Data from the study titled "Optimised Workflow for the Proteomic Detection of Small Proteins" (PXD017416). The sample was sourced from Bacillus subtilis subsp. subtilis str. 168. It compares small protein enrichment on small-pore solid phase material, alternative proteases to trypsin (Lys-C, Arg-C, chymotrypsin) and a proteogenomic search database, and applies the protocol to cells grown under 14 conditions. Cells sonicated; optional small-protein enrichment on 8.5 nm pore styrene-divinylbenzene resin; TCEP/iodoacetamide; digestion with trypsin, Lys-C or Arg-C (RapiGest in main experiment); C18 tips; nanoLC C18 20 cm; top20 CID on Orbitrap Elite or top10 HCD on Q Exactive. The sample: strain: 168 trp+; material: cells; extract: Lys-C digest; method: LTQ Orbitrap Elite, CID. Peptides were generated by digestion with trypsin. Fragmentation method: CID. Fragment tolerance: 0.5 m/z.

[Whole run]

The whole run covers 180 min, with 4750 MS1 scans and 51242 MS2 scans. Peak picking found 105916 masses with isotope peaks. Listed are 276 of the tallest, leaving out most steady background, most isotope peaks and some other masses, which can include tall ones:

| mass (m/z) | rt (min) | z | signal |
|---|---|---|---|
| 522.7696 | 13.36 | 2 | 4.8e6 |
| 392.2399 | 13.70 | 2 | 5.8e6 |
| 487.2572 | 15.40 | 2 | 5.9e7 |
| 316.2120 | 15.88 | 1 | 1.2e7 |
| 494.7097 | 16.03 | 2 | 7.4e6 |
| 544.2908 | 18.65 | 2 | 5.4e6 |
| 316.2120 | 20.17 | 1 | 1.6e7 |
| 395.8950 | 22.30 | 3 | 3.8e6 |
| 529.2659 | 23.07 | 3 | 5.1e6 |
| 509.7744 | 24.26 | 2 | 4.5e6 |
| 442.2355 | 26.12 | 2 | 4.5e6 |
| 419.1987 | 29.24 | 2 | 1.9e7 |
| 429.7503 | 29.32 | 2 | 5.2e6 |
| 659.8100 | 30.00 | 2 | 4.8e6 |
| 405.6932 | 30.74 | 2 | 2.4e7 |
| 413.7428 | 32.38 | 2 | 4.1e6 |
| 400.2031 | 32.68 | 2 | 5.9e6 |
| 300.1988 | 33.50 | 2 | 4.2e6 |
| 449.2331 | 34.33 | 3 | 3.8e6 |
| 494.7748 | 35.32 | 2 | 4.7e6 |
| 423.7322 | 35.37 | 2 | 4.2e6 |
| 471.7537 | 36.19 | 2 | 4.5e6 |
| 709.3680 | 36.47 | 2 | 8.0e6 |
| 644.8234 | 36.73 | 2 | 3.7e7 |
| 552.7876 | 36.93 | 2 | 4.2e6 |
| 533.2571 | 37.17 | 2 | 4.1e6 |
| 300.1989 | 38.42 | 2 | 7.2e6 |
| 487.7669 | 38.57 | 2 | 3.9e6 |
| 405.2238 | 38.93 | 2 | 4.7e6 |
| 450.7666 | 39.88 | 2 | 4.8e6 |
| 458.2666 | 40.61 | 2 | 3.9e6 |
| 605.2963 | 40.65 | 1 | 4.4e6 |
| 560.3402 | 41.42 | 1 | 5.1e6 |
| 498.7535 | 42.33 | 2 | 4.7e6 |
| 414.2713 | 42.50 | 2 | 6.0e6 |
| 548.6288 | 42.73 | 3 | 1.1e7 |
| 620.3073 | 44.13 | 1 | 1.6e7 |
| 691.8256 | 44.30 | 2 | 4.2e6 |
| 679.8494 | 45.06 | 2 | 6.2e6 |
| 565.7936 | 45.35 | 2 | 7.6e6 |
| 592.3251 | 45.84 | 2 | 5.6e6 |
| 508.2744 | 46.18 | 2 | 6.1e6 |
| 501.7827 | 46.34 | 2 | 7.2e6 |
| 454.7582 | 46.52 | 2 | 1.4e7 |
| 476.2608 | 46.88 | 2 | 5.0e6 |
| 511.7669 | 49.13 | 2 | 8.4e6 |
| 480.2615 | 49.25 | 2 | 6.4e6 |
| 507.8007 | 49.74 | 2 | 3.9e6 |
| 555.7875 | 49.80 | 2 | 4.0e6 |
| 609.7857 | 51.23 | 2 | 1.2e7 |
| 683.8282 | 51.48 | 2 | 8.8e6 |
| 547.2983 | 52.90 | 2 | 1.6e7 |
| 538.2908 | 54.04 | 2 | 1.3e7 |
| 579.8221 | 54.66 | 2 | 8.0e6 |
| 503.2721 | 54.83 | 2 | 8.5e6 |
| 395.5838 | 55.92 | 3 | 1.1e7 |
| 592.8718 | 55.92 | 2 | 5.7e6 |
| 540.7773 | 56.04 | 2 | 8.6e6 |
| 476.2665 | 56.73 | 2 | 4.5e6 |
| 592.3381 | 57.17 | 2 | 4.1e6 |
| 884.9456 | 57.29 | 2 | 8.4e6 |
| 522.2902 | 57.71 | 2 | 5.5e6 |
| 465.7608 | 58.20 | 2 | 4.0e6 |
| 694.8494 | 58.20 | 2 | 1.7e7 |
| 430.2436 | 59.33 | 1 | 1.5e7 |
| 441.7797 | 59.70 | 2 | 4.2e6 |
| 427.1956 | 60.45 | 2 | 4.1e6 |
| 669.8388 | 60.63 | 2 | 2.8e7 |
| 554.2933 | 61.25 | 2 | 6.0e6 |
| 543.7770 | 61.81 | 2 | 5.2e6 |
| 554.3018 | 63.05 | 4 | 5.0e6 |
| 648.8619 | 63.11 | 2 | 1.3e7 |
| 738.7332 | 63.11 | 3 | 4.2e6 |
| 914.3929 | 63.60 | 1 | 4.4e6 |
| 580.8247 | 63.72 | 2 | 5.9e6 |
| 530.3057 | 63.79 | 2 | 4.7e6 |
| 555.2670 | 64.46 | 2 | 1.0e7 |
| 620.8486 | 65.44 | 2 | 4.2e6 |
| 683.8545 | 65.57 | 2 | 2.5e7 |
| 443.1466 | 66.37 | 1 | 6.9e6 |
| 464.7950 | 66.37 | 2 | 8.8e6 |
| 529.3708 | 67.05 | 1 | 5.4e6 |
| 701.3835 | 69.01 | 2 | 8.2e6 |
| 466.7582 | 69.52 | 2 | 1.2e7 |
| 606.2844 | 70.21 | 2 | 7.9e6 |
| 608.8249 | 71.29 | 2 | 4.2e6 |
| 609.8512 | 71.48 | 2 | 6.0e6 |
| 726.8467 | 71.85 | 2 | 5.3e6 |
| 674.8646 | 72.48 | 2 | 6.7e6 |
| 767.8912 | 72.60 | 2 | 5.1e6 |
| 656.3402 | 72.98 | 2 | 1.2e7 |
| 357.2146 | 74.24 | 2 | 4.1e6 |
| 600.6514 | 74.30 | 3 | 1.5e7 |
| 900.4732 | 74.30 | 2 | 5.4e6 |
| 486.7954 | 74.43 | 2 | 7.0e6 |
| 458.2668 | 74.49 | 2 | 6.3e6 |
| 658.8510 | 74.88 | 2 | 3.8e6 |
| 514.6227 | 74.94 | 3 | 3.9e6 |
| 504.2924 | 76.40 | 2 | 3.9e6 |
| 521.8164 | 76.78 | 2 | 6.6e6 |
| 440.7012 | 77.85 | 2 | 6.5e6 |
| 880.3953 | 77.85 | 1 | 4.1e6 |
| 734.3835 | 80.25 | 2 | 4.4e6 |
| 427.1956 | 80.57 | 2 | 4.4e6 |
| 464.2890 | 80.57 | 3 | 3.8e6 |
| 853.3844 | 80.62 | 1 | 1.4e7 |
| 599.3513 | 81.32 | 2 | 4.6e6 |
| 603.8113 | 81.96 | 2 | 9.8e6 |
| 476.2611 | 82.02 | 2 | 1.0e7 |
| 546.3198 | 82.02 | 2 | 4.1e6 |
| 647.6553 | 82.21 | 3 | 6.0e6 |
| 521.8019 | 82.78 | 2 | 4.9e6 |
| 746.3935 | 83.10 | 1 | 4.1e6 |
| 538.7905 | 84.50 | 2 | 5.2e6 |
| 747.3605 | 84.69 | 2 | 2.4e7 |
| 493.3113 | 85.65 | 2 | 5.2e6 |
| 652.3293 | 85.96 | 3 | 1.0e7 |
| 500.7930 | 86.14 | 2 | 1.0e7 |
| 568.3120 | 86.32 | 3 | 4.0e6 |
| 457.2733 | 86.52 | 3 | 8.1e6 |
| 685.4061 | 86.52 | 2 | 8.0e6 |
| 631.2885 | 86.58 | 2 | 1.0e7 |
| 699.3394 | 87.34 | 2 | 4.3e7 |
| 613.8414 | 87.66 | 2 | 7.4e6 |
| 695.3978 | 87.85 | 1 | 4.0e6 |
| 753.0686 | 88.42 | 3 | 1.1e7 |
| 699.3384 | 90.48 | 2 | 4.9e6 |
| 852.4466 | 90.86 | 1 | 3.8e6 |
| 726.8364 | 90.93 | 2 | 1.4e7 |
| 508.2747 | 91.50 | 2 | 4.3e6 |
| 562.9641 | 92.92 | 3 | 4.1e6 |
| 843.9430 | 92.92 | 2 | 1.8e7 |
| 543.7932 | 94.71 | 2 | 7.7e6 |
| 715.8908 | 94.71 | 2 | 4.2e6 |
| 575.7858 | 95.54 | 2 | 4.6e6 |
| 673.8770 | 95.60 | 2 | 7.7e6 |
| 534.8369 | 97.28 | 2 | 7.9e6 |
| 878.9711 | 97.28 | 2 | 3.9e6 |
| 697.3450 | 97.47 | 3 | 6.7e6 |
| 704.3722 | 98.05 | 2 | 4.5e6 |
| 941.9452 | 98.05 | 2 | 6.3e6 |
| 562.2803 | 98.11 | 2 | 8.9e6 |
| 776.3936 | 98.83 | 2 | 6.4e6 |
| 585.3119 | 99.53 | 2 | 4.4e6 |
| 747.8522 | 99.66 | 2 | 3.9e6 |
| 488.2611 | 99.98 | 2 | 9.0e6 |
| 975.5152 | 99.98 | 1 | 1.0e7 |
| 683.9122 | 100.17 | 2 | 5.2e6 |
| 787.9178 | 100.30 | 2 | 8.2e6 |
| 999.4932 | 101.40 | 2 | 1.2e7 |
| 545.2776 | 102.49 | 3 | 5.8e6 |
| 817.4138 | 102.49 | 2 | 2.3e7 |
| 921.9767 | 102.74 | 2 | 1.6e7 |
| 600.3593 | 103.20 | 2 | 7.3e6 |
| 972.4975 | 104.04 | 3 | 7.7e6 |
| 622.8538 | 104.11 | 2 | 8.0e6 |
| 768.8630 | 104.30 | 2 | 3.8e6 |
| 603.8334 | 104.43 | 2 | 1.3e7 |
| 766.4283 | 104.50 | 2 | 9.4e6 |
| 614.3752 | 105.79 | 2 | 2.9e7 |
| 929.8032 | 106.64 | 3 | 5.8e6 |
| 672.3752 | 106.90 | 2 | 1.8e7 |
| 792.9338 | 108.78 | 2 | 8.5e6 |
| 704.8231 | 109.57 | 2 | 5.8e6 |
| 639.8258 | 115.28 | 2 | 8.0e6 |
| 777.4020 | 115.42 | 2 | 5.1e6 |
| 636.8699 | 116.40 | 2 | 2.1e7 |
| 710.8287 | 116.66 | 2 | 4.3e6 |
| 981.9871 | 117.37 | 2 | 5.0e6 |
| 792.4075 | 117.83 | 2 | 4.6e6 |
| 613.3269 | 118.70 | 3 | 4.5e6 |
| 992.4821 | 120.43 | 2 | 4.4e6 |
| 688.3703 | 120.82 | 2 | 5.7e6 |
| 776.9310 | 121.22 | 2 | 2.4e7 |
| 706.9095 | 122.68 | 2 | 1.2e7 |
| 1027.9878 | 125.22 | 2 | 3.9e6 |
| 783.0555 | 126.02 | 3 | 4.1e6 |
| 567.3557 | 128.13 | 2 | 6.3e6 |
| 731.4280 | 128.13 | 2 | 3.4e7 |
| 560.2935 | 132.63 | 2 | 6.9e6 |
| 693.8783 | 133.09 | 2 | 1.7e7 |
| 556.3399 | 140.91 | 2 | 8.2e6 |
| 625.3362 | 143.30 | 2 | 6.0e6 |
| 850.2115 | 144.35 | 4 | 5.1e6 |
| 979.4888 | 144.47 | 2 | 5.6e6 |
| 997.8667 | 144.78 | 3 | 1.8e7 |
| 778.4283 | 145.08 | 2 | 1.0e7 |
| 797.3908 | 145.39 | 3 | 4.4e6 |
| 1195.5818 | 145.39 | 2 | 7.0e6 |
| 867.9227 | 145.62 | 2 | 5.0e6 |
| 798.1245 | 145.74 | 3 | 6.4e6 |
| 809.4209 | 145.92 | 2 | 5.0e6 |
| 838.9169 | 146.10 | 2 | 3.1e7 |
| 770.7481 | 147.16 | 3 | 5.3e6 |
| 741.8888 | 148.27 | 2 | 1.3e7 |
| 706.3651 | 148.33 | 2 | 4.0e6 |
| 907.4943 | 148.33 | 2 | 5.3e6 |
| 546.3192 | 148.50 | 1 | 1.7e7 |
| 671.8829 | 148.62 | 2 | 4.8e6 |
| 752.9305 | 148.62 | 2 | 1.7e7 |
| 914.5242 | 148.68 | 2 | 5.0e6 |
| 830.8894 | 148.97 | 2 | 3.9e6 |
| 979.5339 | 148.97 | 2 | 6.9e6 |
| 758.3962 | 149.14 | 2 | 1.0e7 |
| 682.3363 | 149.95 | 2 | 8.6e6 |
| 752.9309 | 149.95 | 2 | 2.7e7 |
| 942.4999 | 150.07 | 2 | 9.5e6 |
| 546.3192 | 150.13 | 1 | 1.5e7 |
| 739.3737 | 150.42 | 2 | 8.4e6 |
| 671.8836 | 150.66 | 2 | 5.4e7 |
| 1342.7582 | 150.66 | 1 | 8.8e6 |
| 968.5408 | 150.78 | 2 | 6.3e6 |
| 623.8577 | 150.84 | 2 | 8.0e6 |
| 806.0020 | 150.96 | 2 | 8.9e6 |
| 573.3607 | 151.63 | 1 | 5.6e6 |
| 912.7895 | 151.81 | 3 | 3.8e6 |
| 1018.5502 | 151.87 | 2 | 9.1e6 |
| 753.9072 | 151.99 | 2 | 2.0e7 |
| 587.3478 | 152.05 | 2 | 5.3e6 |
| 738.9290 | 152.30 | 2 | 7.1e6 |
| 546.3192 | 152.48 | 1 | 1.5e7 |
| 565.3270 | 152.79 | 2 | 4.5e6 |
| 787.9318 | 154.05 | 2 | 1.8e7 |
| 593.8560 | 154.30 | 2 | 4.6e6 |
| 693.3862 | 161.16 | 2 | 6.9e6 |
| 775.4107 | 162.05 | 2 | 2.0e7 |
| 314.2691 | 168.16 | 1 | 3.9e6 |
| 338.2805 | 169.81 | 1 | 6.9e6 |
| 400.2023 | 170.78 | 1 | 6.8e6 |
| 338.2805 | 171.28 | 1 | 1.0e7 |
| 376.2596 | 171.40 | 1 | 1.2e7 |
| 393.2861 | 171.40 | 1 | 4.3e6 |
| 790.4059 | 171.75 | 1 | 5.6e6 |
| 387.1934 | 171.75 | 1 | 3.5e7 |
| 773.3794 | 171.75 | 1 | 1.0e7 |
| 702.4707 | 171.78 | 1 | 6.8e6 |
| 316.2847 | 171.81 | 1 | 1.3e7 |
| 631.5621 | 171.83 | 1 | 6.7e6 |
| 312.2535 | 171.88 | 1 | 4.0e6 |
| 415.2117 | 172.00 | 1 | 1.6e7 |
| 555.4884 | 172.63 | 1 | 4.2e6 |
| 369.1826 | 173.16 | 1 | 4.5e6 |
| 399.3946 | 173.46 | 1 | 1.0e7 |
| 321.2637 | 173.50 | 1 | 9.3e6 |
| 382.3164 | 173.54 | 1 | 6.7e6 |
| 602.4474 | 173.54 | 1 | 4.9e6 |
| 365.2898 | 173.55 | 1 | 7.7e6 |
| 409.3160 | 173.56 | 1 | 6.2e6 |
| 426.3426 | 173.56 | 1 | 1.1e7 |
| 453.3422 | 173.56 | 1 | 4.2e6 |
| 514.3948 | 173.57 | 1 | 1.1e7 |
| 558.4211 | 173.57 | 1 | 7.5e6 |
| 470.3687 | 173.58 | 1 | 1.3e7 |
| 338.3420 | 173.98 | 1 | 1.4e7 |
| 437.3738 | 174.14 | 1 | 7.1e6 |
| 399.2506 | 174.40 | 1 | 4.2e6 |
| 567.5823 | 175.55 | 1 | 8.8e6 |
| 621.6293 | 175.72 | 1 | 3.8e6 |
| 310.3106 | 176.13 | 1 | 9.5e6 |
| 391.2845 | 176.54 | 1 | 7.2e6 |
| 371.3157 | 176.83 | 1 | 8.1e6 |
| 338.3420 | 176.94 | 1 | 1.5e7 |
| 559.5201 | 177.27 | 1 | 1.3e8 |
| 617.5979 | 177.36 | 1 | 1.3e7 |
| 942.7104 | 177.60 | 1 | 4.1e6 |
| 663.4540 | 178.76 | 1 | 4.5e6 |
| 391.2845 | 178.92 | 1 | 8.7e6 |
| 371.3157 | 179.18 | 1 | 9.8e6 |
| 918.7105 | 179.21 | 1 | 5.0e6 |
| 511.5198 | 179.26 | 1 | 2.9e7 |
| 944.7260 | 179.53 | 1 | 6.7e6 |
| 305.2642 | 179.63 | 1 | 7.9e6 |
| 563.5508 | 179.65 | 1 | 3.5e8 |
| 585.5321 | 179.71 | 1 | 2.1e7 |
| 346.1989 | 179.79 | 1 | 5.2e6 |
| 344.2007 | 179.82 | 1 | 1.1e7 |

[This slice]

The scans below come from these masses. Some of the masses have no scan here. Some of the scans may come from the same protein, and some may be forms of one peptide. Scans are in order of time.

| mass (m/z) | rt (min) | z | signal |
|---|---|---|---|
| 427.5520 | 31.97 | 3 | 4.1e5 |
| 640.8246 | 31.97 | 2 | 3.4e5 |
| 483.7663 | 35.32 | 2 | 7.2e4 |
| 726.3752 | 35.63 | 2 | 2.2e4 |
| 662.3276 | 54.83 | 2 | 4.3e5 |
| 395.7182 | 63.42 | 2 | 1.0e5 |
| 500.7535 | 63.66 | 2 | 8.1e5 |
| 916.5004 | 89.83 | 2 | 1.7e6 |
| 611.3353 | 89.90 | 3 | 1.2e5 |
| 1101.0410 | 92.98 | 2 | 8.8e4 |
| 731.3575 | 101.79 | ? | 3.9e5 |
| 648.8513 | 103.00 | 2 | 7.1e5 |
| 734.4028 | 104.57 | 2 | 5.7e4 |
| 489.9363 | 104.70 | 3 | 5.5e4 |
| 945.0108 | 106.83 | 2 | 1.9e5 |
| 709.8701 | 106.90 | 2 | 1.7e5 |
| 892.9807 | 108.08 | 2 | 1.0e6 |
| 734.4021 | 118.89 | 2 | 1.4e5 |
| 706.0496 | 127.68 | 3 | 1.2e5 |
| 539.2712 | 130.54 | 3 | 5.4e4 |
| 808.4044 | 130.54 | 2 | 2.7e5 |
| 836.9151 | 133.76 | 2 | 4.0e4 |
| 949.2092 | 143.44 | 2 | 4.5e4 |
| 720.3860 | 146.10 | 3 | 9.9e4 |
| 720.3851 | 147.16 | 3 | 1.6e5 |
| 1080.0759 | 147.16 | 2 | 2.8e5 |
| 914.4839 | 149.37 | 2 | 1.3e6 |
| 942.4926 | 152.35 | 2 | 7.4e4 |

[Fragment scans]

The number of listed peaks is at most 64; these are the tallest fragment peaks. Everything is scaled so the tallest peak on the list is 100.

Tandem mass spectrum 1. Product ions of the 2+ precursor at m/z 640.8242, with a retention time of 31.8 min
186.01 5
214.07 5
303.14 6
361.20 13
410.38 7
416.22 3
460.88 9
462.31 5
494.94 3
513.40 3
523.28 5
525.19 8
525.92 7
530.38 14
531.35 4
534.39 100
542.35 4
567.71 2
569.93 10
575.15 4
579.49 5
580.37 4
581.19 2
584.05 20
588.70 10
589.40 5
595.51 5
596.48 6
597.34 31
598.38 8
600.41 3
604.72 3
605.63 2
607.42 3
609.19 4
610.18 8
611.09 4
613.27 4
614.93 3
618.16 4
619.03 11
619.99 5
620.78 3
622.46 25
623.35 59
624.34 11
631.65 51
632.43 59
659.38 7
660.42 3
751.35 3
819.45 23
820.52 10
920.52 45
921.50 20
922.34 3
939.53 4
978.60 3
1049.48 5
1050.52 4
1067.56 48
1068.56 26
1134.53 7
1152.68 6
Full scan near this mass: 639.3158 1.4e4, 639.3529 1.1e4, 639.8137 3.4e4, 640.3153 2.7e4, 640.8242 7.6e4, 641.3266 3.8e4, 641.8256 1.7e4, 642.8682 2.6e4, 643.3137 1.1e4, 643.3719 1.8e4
Sequence: NVFTC[Carbamidomethyl]ENIRK
P(correct): 0.99
Marked peaks:
534.39 y8++
631.65 p-H2O++
1067.56 y8
920.52 y7
1068.56 y8 isotope
622.46 b5
819.45 y6
584.05 y9++
921.50 y7 isotope
530.38 y4
361.20 b3
820.52 y6 isotope
460.88 y7++
525.19 y8-H2O++
1134.53 b9
659.38 y5
410.38 y6++
303.14 y2
1049.48 y8-H2O
214.07 b2
462.31 b4
531.35 y4 isotope
978.60 b8
416.22 y3
751.35 b6
513.40 y4-NH3
660.42 y5 isotope

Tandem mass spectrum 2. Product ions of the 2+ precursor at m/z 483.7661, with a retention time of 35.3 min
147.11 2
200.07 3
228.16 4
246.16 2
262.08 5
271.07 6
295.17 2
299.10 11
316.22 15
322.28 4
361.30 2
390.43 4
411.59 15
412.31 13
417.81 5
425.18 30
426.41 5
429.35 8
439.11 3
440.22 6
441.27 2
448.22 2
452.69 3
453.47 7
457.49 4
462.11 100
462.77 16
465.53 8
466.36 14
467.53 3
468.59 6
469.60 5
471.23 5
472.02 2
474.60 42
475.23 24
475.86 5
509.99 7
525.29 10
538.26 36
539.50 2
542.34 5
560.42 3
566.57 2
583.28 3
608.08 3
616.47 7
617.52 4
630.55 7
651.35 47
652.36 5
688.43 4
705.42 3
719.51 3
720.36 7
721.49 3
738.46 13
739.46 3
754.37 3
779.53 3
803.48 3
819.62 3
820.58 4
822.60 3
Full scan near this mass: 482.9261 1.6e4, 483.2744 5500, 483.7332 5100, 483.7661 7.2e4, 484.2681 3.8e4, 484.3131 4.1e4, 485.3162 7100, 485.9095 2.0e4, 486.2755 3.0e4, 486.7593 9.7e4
Sequence: SGK[Carbamyl]ILYDK
P(correct): 0.65
Also possible: [Carbamyl]-SGKILYDK, probability 0.20
Marked peaks (top candidate):
651.35 y5
474.60 p-H2O++
538.26 y4
425.18 y3
316.22 b3
411.59 y6++
299.10 b3-NH3
525.29 b5-NH3
429.35 b4
542.34 b5
262.08 y2
652.36 y5 isotope
688.43 b6-NH3
705.42 b6
803.48 b7-NH3
147.11 y1

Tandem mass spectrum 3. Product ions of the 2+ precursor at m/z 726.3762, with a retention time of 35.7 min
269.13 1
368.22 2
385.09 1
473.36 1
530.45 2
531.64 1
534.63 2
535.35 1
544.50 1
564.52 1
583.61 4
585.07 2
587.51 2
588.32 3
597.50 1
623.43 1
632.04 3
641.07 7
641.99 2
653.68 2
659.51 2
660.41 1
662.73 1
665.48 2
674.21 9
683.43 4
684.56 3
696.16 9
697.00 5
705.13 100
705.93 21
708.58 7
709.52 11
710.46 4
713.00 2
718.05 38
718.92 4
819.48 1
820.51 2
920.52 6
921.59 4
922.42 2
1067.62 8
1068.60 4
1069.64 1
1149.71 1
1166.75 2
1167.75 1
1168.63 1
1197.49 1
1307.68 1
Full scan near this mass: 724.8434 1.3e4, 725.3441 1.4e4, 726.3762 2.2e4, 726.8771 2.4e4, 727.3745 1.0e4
Compared with scan 1, this peptide measures about 171.10 Da heavier. The peaks in common include scan 1's y4, y7 and y8.
Sequence: [Carbamyl]-KNVFTC[Carbamidomethyl]ENIRK
P(correct): 0.60
Also possible: K[Carbamyl]NVFTC[Carbamidomethyl]ENIRK, probability 0.25
Marked peaks (top candidate):
1067.62 y8
641.07 y10++
920.52 y7
1068.60 y8 isotope
921.59 y7 isotope
632.04 y10-H2O++
1166.75 y9
530.45 y4
1167.75 y9 isotope

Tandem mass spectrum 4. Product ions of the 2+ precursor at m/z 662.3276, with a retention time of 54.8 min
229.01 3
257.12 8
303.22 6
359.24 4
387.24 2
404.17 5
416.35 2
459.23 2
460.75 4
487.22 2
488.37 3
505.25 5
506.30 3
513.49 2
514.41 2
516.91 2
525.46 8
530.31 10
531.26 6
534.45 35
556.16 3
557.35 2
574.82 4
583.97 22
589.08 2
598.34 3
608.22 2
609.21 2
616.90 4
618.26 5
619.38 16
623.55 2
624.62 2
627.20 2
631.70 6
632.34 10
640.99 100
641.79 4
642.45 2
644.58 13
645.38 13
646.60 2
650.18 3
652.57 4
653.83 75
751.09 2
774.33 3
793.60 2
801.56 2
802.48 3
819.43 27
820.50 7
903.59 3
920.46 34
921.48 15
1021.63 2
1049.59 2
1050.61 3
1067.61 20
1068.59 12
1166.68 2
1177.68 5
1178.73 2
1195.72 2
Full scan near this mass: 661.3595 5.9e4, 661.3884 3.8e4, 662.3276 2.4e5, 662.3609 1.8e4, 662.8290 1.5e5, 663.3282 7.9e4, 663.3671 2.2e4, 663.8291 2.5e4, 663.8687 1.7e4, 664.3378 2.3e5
Against scan 1, this peptide measures about 43.01 Da heavier. Recurring here: that scan's y3, y4, y6, y7, y7++, y8, y8++ and y9++. Moved by the same mass: that scan's b2 to 257.12, b3 to 404.17, b4 to 505.25, b9 to 1177.68.
Sequence: [Carbamyl]-NVFTC[Carbamidomethyl]ENIRK
P(correct): 0.90
Marked peaks:
534.45 y8++
920.46 y7
819.43 y6
583.97 y9++
1067.61 y8
921.48 y7 isotope
1068.59 y8 isotope
530.31 y4
525.46 y8-H2O++
257.12 b2
820.50 y6 isotope
303.22 y2
1177.68 b9
505.25 b4
404.17 b3
460.75 y7++
574.82 y9-H2O++
1050.61 y8-NH3
802.48 y6-NH3
1166.68 y9
487.22 b4-H2O
1178.73 b9 isotope
416.35 y3

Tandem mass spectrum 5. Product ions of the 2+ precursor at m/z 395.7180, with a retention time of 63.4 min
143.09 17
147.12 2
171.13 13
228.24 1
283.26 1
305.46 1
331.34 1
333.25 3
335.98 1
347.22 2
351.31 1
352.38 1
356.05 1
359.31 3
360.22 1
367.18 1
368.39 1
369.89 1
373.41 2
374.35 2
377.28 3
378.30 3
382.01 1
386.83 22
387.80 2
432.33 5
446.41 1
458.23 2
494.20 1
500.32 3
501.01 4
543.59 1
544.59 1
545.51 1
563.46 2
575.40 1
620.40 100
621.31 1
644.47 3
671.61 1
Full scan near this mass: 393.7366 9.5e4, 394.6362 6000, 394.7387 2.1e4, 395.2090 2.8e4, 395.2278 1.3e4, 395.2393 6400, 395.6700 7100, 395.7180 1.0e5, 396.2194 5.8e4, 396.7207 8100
Sequence: GIGMVWK
P(correct): 0.99
Marked peaks:
620.40 y5
386.83 p-H2O++
143.09 a2
171.13 b2
432.33 y3
333.25 y2
359.31 b4
644.47 b6
458.23 b5
147.12 y1
621.31 y5 isotope

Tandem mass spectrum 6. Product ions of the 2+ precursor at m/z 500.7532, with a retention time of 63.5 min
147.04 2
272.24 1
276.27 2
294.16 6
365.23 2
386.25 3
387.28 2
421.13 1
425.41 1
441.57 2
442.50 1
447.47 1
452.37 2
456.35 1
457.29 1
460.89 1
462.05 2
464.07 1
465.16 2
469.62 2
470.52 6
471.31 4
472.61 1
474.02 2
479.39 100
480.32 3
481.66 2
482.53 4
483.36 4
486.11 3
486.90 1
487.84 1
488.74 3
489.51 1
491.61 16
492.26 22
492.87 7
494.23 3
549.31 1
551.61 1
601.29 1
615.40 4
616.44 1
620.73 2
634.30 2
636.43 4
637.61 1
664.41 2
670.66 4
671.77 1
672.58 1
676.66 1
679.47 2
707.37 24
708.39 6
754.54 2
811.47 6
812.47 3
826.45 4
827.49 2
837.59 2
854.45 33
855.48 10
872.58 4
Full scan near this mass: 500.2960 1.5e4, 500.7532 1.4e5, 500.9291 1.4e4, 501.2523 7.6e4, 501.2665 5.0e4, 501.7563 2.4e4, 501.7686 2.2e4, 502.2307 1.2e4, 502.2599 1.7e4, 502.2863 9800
Sequence: [Carbamyl]-WRYSAFK
P(correct): 0.85
Marked peaks:
854.45 b6
707.37 b5
491.61 p-H2O++
855.48 b6 isotope
708.39 b5 isotope
294.16 y2
615.40 y5
636.43 b4
826.45 a6
386.25 b2
276.27 y2-H2O
679.47 a5
365.23 y3
616.44 y5 isotope
637.61 b4 isotope

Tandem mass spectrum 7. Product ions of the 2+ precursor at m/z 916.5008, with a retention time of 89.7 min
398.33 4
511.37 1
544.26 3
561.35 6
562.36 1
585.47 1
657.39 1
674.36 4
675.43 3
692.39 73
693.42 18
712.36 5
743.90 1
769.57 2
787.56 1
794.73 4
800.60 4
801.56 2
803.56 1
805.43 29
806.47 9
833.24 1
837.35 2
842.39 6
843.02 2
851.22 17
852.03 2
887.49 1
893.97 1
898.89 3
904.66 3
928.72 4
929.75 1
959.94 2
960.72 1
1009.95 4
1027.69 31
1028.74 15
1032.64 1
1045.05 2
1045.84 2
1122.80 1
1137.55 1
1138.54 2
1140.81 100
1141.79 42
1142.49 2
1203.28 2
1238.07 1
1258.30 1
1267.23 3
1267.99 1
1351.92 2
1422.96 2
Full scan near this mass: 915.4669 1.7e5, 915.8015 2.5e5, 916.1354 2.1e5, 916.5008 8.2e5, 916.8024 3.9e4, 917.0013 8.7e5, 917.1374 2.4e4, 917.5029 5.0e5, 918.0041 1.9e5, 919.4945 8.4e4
Sequence: LLTTRSQQVLPNADYL
P(correct): 0.99
Marked peaks:
1140.81 b10
692.39 y6
1141.79 b10 isotope
1027.69 b9
805.43 y7
693.42 y6 isotope
851.22 b15++ or y15-H2O++
1028.74 b9 isotope
806.47 y7 isotope
674.36 y6-H2O
800.60 b7
928.72 b8
904.66 y8
801.56 b7 isotope
1422.96 b13
1351.92 b12
929.75 b8 isotope

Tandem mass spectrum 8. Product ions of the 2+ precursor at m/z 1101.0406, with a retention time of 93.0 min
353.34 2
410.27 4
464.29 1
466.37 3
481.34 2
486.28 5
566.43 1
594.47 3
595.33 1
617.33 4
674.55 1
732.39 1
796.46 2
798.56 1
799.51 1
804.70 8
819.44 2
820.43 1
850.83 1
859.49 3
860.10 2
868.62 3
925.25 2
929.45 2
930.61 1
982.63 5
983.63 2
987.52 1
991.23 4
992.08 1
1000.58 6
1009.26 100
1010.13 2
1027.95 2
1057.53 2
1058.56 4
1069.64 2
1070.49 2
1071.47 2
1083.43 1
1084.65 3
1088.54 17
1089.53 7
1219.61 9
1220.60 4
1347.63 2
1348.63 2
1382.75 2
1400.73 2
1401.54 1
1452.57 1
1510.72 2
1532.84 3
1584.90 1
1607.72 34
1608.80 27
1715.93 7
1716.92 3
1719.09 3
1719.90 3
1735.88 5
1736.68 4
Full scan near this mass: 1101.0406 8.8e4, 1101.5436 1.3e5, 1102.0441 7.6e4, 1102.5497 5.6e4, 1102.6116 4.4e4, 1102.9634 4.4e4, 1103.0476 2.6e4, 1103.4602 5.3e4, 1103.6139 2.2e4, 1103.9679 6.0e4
Sequence: AIPAIQPYQMPTASDMPQNK
P(correct): 0.99
Marked peaks:
1009.26 y18++
1607.72 y14
1608.80 y14 isotope
1088.54 y10
1219.61 y11
804.70 y14++
1715.93 b16
1089.53 y10 isotope
486.28 y4
982.63 b9
1735.88 y15
1736.68 y15 isotope
1220.60 y11 isotope
617.33 y5
466.37 b5
594.47 b6
859.49 y15-H2O++
868.62 y15++
1716.92 b16 isotope
925.25 y16++
983.63 b9 isotope
819.44 y7
1382.75 b13
732.39 y6
820.43 y7 isotope
595.33 b6 isotope

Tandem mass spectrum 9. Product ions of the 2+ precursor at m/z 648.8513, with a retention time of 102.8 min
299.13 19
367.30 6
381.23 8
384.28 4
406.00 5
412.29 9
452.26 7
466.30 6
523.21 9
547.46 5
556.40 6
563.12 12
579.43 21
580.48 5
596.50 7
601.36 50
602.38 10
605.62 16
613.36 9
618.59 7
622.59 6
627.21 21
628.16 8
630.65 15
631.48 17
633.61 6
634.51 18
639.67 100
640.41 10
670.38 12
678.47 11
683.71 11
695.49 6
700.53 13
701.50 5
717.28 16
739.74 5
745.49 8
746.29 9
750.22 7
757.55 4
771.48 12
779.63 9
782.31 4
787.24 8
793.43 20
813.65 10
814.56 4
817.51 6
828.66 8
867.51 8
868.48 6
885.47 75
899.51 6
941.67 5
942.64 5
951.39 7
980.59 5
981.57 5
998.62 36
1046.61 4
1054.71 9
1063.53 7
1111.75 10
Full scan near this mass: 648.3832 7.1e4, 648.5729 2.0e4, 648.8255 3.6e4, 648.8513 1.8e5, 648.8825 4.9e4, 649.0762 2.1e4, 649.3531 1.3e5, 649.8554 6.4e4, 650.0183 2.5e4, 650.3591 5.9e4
Sequence: ANLINTFAAFSK
P(correct): 0.99
Marked peaks:
639.67 p-H2O++
885.47 y8
998.62 y9
627.21 b6
299.13 b3
771.48 y7
670.38 y6
1111.75 y10
412.29 b4
523.21 y5
613.36 y11++
867.51 y8-H2O
381.23 y3
628.16 b6 isotope
1063.53 b10
452.26 y4
899.51 b9-NH3
556.40 y10++
817.51 a8
980.59 y9-H2O
384.28 a4
757.55 b7-NH3
1046.61 b10-NH3

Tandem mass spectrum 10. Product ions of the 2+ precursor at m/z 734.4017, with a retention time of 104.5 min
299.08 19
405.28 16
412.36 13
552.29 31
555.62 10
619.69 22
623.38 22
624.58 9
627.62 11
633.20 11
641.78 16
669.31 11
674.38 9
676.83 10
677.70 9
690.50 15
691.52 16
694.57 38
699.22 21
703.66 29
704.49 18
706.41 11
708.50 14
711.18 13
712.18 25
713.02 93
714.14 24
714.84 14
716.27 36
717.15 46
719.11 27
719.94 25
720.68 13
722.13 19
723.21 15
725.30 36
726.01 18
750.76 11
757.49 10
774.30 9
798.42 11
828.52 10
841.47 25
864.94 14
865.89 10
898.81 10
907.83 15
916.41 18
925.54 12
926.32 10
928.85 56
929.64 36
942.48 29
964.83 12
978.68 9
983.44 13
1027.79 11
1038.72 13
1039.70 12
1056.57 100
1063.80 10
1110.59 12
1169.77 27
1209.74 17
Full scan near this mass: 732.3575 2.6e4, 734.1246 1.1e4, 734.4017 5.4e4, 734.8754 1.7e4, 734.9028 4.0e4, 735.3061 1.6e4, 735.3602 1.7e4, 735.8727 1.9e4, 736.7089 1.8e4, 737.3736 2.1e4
Compared with scan 9, this peptide measures about 171.10 Da heavier. Shared peaks include scan 9's b3 and b4. Moved by the same mass: scan 9's y3 to 552.29 (y4 here), y4 to 623.38 (y5 here), y5 to 694.57 (y6 here), y6 to 841.47 (y7 here), y7 to 942.48 (y8 here).
Sequence: ANLINTFAAFSK[Carbamyl]K
P(correct): 0.85
Marked peaks:
1056.57 y9
694.57 y6
725.30 p-H2O++
552.29 y4
942.48 y8
1169.77 y10
841.47 y7
623.38 y5
299.08 b3
916.41 b9
405.28 y3
412.36 b4
925.54 y8-NH3
757.49 b7-NH3
828.52 b8-NH3
624.58 y5 isotope

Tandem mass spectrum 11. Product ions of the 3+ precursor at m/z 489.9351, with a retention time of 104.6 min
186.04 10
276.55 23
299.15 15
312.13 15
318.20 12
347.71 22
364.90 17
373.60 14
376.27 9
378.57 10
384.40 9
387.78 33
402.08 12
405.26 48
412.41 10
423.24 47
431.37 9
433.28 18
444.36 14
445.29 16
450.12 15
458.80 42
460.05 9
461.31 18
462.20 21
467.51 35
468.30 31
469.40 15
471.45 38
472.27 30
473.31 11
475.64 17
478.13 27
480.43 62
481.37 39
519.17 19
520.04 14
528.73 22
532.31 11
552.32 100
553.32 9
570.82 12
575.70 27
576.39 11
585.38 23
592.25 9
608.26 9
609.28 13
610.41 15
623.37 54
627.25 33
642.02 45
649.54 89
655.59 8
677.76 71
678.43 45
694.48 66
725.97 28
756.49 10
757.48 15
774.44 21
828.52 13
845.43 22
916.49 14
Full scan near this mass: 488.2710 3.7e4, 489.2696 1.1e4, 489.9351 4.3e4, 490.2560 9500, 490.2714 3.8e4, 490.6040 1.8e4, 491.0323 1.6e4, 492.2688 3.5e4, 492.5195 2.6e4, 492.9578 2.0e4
Same neutral mass as scan 10, at another charge and at about the same time. Shared peaks include that scan's b3, b9, y3, y4, y5 and y6.
Sequence: ANLINTFAAFSK[Carbamyl]K
P(correct): 0.90
Marked peaks:
552.32 y4
694.48 y6
623.37 y5
405.26 y3
423.24 b8++
642.02 y11++
458.80 b9++
387.78 b7++
627.25 b6
585.38 y10++
347.71 y6++
845.43 b8
528.73 y9++
774.44 b7
299.15 b3
916.49 b9
318.20 y2
532.31 b10++
412.41 b4 or y7-H2O++
186.04 b2
553.32 y4 isotope

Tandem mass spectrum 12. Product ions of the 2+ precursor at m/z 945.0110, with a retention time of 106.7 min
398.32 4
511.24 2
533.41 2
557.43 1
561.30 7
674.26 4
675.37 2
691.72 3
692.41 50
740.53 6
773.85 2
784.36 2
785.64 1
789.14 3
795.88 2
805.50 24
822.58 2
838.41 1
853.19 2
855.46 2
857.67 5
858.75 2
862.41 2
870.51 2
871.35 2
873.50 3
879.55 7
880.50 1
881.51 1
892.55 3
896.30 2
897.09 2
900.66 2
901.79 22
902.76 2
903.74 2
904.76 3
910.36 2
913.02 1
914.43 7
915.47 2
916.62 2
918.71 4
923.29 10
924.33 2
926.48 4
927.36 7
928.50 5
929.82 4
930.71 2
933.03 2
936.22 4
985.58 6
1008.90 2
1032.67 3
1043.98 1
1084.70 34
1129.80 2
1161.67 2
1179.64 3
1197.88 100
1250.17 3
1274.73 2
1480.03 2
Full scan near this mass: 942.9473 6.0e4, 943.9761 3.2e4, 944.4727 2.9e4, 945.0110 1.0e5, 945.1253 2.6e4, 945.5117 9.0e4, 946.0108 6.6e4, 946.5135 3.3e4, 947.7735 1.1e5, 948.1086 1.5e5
Sequence: [Carbamidomethyl]-LLTTRSQQVLPNADYL
P(correct): 0.35
Marked peaks:
1197.88 b10
692.41 y6
1084.70 b9
805.50 y7
879.55 b15++
985.58 b8
740.53 b13++
857.67 b7
936.22 p-H2O++
1032.67 y9
858.75 b7 isotope

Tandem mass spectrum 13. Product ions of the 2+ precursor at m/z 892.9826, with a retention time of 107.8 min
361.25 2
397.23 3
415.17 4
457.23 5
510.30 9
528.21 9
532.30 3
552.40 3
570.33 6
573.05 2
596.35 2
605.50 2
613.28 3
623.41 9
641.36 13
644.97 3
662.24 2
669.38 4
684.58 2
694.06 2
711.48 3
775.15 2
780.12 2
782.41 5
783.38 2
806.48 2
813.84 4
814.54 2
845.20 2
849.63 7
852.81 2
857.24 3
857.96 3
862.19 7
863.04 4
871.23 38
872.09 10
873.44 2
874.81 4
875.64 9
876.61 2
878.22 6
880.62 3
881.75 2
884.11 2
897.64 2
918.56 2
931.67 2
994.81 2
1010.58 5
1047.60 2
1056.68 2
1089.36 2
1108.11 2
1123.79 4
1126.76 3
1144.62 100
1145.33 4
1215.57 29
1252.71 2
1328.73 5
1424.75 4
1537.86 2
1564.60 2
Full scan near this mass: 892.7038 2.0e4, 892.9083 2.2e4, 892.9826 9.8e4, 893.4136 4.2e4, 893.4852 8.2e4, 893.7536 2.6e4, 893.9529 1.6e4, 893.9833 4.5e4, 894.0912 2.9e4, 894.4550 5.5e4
Sequence: IITELAPEDDDLVLTK
P(correct): 0.99
Marked peaks:
1144.62 y10
1215.57 y11
641.36 b6
623.41 b6-H2O
570.33 b5
457.23 b4
1328.73 y12
1424.75 b13
552.40 b5-H2O
613.28 a6
1047.60 y9
1537.86 b14
361.25 y3

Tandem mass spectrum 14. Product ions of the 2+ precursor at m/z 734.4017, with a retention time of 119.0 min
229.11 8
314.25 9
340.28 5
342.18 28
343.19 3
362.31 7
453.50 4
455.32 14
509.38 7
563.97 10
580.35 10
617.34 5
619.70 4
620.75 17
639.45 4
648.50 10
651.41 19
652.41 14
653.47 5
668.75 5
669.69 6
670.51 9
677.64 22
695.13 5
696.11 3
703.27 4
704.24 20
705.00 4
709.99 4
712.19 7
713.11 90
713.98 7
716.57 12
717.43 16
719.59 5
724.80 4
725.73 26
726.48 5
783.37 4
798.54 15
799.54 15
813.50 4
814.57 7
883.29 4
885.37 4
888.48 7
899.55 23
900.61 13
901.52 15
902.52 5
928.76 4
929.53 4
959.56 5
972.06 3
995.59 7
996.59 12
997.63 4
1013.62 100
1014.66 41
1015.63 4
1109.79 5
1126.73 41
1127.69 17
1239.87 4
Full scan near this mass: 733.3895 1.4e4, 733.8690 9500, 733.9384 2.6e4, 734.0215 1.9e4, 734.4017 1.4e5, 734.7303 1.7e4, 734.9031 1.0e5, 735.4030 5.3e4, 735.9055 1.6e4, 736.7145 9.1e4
Sequence: [Carbamyl]-ANLINTFAAFSKK
P(correct): 0.90
Marked peaks:
1013.62 y9
1014.66 y9 isotope
1126.73 y10
342.18 b3
725.73 p-H2O++
899.55 y8
677.64 y12++
651.41 y6
1127.69 y10 isotope
620.75 y11++
798.54 y7
455.32 b4
900.61 y8 isotope
996.59 y9-NH3
580.35 y5
563.97 y10++
314.25 a3
670.51 b6
229.11 b2
995.59 y9-H2O
888.48 b8
509.38 y4
362.31 y3
959.56 b9
1239.87 y11
997.63 y9-NH3 isotope

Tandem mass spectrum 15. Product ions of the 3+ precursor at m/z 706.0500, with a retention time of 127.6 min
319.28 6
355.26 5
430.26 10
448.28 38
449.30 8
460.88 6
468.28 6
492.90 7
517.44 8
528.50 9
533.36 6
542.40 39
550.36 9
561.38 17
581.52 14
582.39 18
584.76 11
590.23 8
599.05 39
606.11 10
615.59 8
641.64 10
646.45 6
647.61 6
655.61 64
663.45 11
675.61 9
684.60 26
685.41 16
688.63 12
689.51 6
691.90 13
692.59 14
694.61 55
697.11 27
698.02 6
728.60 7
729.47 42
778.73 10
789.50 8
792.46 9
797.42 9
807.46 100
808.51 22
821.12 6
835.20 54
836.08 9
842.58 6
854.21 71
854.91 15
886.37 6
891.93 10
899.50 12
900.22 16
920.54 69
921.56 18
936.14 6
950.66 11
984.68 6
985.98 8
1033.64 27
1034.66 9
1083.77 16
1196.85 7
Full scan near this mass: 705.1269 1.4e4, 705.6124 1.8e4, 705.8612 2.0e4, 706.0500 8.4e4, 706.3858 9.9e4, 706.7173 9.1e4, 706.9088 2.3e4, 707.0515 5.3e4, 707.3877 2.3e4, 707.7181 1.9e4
Sequence: FKQEPVPSAVILDMLETAK
P(correct): 0.99
Marked peaks:
807.46 y7
920.54 y8
655.61 b12++
694.61 y13++
835.20 b15++
729.47 b6
542.40 b10++
599.05 b11++
448.28 y4
1033.64 y9
921.56 y8 isotope
561.38 y5
1083.77 b10
899.50 b16++
778.73 b14++
430.26 y4-H2O
792.46 y15++
1034.66 y9 isotope
789.50 y7-H2O
985.98 b18++
517.44 y9++
449.30 y4 isotope
492.90 b9++
1196.85 b11
984.68 b9
533.36 b4
319.28 y3
460.88 y8++

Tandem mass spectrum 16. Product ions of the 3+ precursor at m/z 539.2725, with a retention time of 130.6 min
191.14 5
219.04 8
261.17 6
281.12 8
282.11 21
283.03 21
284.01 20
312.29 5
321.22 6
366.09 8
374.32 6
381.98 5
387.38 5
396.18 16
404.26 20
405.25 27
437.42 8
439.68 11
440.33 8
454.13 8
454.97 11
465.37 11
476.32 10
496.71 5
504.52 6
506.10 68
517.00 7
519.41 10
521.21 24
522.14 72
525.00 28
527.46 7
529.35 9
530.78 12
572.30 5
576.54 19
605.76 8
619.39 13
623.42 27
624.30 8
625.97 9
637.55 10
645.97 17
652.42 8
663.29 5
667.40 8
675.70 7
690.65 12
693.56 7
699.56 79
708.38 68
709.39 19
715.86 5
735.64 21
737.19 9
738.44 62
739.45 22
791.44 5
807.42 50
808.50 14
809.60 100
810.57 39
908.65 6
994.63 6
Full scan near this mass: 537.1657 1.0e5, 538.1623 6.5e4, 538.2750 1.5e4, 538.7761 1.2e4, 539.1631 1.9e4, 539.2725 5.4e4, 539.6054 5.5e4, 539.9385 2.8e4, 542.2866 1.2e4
Sequence: AFFVGDAVADFSLEK
P(correct): 0.99
Marked peaks:
809.60 y7
699.56 y13++
708.38 b7
738.44 y6
807.42 b8
810.57 y7 isotope
405.25 y7++
623.42 y5
739.45 y6 isotope
735.64 b14++
404.26 b8++
576.54 y11++
709.39 b7 isotope
808.50 b8 isotope
619.39 b6-H2O
454.97 y8++
465.37 b4
439.68 b9++
476.32 y4
625.97 y12++
219.04 b2
624.30 y5 isotope
366.09 b3
908.65 y8
191.14 a2
791.44 y7-H2O
312.29 y5++

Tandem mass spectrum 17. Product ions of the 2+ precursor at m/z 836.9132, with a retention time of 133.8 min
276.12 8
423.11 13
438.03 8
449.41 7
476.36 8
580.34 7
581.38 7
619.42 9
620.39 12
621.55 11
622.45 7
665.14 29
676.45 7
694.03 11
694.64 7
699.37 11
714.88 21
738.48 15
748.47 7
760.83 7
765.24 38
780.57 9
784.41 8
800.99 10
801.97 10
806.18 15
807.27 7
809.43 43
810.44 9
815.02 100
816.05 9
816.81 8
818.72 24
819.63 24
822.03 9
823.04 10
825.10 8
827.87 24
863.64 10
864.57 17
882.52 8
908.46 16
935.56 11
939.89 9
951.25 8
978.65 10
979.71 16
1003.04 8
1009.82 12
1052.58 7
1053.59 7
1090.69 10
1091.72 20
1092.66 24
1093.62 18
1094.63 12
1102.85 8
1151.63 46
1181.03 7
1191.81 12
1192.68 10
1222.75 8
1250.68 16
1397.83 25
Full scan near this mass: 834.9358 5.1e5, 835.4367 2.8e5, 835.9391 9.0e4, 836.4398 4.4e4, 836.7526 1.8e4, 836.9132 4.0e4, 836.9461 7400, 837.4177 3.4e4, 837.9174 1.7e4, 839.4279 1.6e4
Against scan 16, the neutral mass is about 57.02 Da heavier. Shared peaks include that scan's y4, y6, y7, y8 and y13++. Moved by the same mass: that scan's b3 to 423.11, b7 to 765.24, b8 to 864.57.
Sequence: [Carbamidomethyl]-AFFVGDAVADFSLEK
P(correct): 0.70
Marked peaks:
1151.63 y11
809.43 y7
765.24 b7
1397.83 y13 or b13
827.87 p-H2O++
864.57 b8
908.46 y8
1250.68 y12
979.71 y9
738.48 y6
423.11 b3
935.56 b9
699.37 y13++
810.44 y7 isotope
476.36 y4
694.64 b6
676.45 b6-H2O
748.47 b7-NH3

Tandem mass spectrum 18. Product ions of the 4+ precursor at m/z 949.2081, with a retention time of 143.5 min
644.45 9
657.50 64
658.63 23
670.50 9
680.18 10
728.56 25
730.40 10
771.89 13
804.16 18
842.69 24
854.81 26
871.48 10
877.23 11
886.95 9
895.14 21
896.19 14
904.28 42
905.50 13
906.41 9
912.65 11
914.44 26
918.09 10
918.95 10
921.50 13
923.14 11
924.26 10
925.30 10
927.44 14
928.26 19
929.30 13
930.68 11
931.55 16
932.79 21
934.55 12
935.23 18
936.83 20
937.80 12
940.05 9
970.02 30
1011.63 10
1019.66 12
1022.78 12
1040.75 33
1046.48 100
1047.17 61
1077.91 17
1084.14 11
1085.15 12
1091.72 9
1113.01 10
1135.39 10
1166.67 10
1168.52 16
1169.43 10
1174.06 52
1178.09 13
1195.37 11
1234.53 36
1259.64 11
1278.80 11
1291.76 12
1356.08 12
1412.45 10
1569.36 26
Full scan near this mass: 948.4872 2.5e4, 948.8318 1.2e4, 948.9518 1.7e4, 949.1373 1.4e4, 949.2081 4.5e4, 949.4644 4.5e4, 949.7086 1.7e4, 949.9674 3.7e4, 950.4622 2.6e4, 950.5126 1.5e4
Sequence: HQ[Deamidated]MALEYAAGRC[Carbamidomethyl]AFTVMTDSLLDQLQNAPADVQK
P(correct): 0.70
Marked peaks:
657.50 y6
1174.06 b32+++
1234.53 b22++
970.02 b17++
1569.36 b28++
728.56 y7
842.69 y8
658.63 y6 isotope
1178.09 b21++

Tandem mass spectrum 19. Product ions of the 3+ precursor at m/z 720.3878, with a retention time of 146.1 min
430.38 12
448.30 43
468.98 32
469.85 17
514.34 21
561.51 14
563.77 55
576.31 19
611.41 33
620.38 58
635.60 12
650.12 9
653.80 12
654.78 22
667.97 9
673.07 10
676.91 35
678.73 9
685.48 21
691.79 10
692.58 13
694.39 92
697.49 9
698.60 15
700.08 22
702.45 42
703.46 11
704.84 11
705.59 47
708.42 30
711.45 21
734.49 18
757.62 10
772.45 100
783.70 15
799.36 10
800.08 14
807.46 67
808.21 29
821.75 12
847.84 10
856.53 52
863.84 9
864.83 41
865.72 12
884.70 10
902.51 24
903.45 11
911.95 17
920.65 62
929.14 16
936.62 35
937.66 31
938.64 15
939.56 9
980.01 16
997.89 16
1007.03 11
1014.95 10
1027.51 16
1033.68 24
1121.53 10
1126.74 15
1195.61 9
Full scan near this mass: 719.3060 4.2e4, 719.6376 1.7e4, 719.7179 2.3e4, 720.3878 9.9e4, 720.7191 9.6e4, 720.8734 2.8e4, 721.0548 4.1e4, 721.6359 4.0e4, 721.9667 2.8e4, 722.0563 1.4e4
Against scan 15, the neutral mass is about 43.01 Da heavier. Shared peaks include scan 15's y4, y5, y7, y8, y9 and y13++. Shifted by that mass, divided by the ion's charge: that scan's b4 to 576.31, b6 to 772.45, b9 to 1027.51, b9++ to 514.34, b10 to 1126.74.
Sequence: [Carbamyl]-FKQEPVPSAVILDMLETAK
P(correct): 0.80
Also possible: FK[Carbamyl]QEPVPSAVILDMLETAK, probability 0.05
Marked peaks (top candidate):
772.45 b6
694.39 y13++
807.46 y7
920.65 y8
620.38 b11++
563.77 b10++
856.53 b15++
448.30 y4
676.91 b12++
611.41 b11-H2O++
902.51 y8-H2O
1033.68 y9
514.34 b9++
576.31 b4
734.49 b13++
1027.51 b9
1126.74 b10
561.51 y5
800.08 b14++
903.45 y8-H2O isotope
1007.03 b18++
667.97 b12-H2O++

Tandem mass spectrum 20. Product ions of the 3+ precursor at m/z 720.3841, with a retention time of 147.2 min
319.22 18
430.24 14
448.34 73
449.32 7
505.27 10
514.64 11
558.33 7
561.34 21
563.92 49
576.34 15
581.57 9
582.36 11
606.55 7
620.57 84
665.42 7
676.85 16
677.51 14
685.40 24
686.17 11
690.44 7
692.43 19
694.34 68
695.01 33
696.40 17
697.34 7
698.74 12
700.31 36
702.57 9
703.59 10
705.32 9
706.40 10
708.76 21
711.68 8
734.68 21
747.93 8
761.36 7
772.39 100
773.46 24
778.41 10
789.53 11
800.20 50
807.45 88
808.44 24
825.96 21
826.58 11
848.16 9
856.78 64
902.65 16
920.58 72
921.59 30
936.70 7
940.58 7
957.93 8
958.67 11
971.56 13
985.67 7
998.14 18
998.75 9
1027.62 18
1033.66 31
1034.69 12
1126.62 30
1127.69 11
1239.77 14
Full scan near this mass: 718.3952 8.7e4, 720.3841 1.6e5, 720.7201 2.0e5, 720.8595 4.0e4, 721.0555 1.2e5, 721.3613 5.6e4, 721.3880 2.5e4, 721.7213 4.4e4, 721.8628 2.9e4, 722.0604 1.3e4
Relative to scan 15, this peptide measures about 43.00 Da heavier. Shared peaks include scan 15's y4, y5, y7, y8, y9 and y13++. Moved by the same mass, divided by the ion's charge: scan 15's b4 to 576.34, b6 to 772.39, b9 to 1027.62, b9++ to 514.64, b10 to 1126.62.
Sequence: [Carbamyl]-FKQEPVPSAVILDMLETAK
P(correct): 0.65
Also possible: FK[Carbamyl]QEPVPSAVILDMLETAK, probability 0.20
Marked peaks (top candidate):
772.39 b6
807.45 y7
620.57 b11++
448.34 y4
920.58 y8
694.34 y13++
856.78 b15++ or y16++
800.20 b14++
563.92 b10++
1033.66 y9
921.59 y8 isotope
1126.62 b10
808.44 y7 isotope
773.46 b6 isotope
685.40 y13-H2O++
734.68 b13++
561.34 y5
692.43 y6
1027.62 b9
998.14 b18-H2O++
319.22 y3 or b2
676.85 b12++
576.34 b4
430.24 b3-NH3 or y4-H2O
1239.77 b11
971.56 b17++
1034.69 y9 isotope
514.64 b9++
1127.69 b10 isotope
505.27 b9-H2O++
449.32 y4 isotope

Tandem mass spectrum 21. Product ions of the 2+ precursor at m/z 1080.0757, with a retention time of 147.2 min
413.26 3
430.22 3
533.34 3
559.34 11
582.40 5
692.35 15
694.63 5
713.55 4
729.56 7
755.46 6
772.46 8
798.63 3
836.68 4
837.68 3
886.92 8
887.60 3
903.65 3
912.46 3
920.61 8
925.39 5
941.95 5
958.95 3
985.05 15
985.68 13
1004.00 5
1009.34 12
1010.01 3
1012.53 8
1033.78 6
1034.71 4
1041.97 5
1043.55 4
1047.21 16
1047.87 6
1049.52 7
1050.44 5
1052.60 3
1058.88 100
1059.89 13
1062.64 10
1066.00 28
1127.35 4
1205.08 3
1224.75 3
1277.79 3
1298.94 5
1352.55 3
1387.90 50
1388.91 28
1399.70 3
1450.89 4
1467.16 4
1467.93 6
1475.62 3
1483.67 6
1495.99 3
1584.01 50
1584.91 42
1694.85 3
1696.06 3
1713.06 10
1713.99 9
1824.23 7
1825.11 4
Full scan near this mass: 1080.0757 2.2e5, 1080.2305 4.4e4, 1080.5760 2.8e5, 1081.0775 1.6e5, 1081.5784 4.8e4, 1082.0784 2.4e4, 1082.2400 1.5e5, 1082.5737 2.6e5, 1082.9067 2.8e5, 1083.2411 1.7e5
Sequence: [Carbamyl]-FKQEPVPSAVILDMLETAK
P(correct): 0.40
Marked peaks:
1387.90 y13
1584.01 y15
1584.91 y15 isotope
1388.91 y13 isotope
985.05 y18++
692.35 y6
559.34 b4-NH3
1713.06 y16
1713.99 y16 isotope
772.46 b6
920.61 y8
1033.78 y9
1467.93 b13
755.46 b6-NH3
694.63 y13++
1450.89 b13-NH3
1034.71 y9 isotope
903.65 y8-NH3

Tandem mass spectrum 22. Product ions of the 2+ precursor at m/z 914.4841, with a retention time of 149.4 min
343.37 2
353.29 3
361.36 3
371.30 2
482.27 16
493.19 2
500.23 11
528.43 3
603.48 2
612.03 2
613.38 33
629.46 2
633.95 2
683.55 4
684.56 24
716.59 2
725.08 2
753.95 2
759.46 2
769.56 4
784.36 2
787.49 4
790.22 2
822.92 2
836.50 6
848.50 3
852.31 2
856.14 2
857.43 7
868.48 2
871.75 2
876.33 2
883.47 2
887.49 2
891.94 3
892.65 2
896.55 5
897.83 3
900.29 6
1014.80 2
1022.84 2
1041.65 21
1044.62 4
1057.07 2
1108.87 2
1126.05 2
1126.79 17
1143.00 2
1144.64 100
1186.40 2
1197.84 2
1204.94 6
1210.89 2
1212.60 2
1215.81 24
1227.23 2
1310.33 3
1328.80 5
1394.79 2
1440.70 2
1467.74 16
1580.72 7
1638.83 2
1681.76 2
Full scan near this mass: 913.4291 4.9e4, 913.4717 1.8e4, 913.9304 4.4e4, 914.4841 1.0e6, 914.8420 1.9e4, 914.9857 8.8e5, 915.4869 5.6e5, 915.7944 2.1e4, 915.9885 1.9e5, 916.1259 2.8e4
Relative to scan 13, the neutral mass is about 43.00 Da heavier. Recurring here: that scan's y3, y10, y11 and y12. Moved by the same mass: scan 13's b4 to 500.23, b5 to 613.38, b6 to 684.56, b13 to 1467.74, b14 to 1580.72.
Sequence: [Carbamyl]-IITELAPEDDDLVLTK
P(correct): 0.90
Marked peaks:
1144.64 y10
613.38 b5
1215.81 y11
684.56 b6
1126.79 y10-H2O
482.27 b4-H2O
1467.74 b13
500.23 b4
1580.72 b14
836.50 y15++
1328.80 y12
353.29 b3-H2O
361.36 y3
892.65 b8-H2O
1681.76 b15
1197.84 y11-H2O

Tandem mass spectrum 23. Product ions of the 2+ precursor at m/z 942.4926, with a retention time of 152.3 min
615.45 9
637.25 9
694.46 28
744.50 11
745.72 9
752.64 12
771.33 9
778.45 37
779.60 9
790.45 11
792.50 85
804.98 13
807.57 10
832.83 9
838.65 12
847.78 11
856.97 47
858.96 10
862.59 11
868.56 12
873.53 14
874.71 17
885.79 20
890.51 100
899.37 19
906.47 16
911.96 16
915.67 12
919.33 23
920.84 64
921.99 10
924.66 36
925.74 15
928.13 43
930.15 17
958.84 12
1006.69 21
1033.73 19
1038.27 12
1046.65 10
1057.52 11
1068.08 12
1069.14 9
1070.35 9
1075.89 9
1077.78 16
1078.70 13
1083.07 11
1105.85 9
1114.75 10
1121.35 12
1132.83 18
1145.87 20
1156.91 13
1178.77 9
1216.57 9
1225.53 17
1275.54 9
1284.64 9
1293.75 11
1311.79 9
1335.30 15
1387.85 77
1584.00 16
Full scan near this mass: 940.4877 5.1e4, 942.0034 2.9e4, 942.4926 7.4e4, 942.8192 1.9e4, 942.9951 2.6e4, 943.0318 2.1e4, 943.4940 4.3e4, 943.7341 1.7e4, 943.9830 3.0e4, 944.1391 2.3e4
Sequence: [Carbamyl]-QEPVPSAVILDMLETAK
P(correct): 0.40
Marked peaks:
792.50 y15++
1387.85 y13
920.84 y8
856.97 y16++
1033.73 y9
1132.83 y10
1077.78 b10
1584.00 y15
1078.70 b10 isotope
752.64 b7
1114.75 y10-H2O
921.99 y8 isotope
807.57 y7

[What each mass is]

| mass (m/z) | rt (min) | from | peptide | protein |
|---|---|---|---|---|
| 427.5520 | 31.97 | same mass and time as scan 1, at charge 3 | NVFTC[Carbamidomethyl]ENIRK | dhbB |
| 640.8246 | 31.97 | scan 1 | NVFTC[Carbamidomethyl]ENIRK | dhbB |
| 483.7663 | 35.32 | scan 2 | SGK[Carbamyl]ILYDK (site uncertain) | yfhC |
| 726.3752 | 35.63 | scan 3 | [Carbamyl]-KNVFTC[Carbamidomethyl]ENIRK (site uncertain) | dhbB |
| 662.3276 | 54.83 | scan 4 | [Carbamyl]-NVFTC[Carbamidomethyl]ENIRK | dhbB |
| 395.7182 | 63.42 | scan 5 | GIGMVWK | yfhC |
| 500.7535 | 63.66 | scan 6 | [Carbamyl]-WRYSAFK | dhbB |
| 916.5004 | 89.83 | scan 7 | LLTTRSQQVLPNADYL | dhbB |
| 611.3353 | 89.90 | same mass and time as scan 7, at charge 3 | LLTTRSQQVLPNADYL | dhbB |
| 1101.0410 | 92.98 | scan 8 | AIPAIQPYQMPTASDMPQNK | dhbB |
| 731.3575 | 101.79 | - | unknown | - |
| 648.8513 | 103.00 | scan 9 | ANLINTFAAFSK | yfhC |
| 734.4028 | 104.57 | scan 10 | ANLINTFAAFSK[Carbamyl]K | yfhC |
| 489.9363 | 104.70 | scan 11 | ANLINTFAAFSK[Carbamyl]K | yfhC |
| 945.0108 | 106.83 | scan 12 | [Carbamidomethyl]-LLTTRSQQVLPNADYL (only a guess) | dhbB, if the peptide is right |
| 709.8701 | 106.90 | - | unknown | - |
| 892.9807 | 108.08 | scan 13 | IITELAPEDDDLVLTK | dhbB |
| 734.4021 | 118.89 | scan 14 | [Carbamyl]-ANLINTFAAFSKK | yfhC |
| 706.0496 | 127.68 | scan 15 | FKQEPVPSAVILDMLETAK | yfhC |
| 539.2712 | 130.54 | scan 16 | AFFVGDAVADFSLEK | dhbB |
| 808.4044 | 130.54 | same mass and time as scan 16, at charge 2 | AFFVGDAVADFSLEK | dhbB |
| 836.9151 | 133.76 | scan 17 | [Carbamidomethyl]-AFFVGDAVADFSLEK (uncertain) | dhbB, if the peptide is right |
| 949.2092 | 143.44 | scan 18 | HQ[Deamidated]MALEYAAGRC[Carbamidomethyl]AFTVMTDSLLDQLQNAPADVQK (uncertain) | dhbB, if the peptide is right |
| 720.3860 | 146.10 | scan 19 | [Carbamyl]-FKQEPVPSAVILDMLETAK (site uncertain) | yfhC |
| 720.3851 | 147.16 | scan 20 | [Carbamyl]-FKQEPVPSAVILDMLETAK (site uncertain) | yfhC |
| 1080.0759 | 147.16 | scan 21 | [Carbamyl]-FKQEPVPSAVILDMLETAK (only a guess) | yfhC, if the peptide is right |
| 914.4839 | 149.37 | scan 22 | [Carbamyl]-IITELAPEDDDLVLTK | dhbB |
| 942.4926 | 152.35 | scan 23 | [Carbamyl]-QEPVPSAVILDMLETAK (only a guess) | yfhC, if the peptide is right |

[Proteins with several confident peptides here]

- Scans 1, 3, 4, 6, 7, 8, 13, 16 and 22: 7 peptides of Isochorismatase (dhbB, P45743). These scans cover residues 2-21, 108-130, 171-185, 227-237 and 297-312 of its 312 residues. Scans 12, 17 and 18 may belong here too.
- Scans 2, 5, 9, 10, 11, 14, 15, 19 and 20: 5 peptides of Putative NAD(P)H nitroreductase YfhC (yfhC, O31571). These scans cover residues 26-44, 67-79 and 138-152 of its 194 residues. Scans 21 and 23 may belong here too.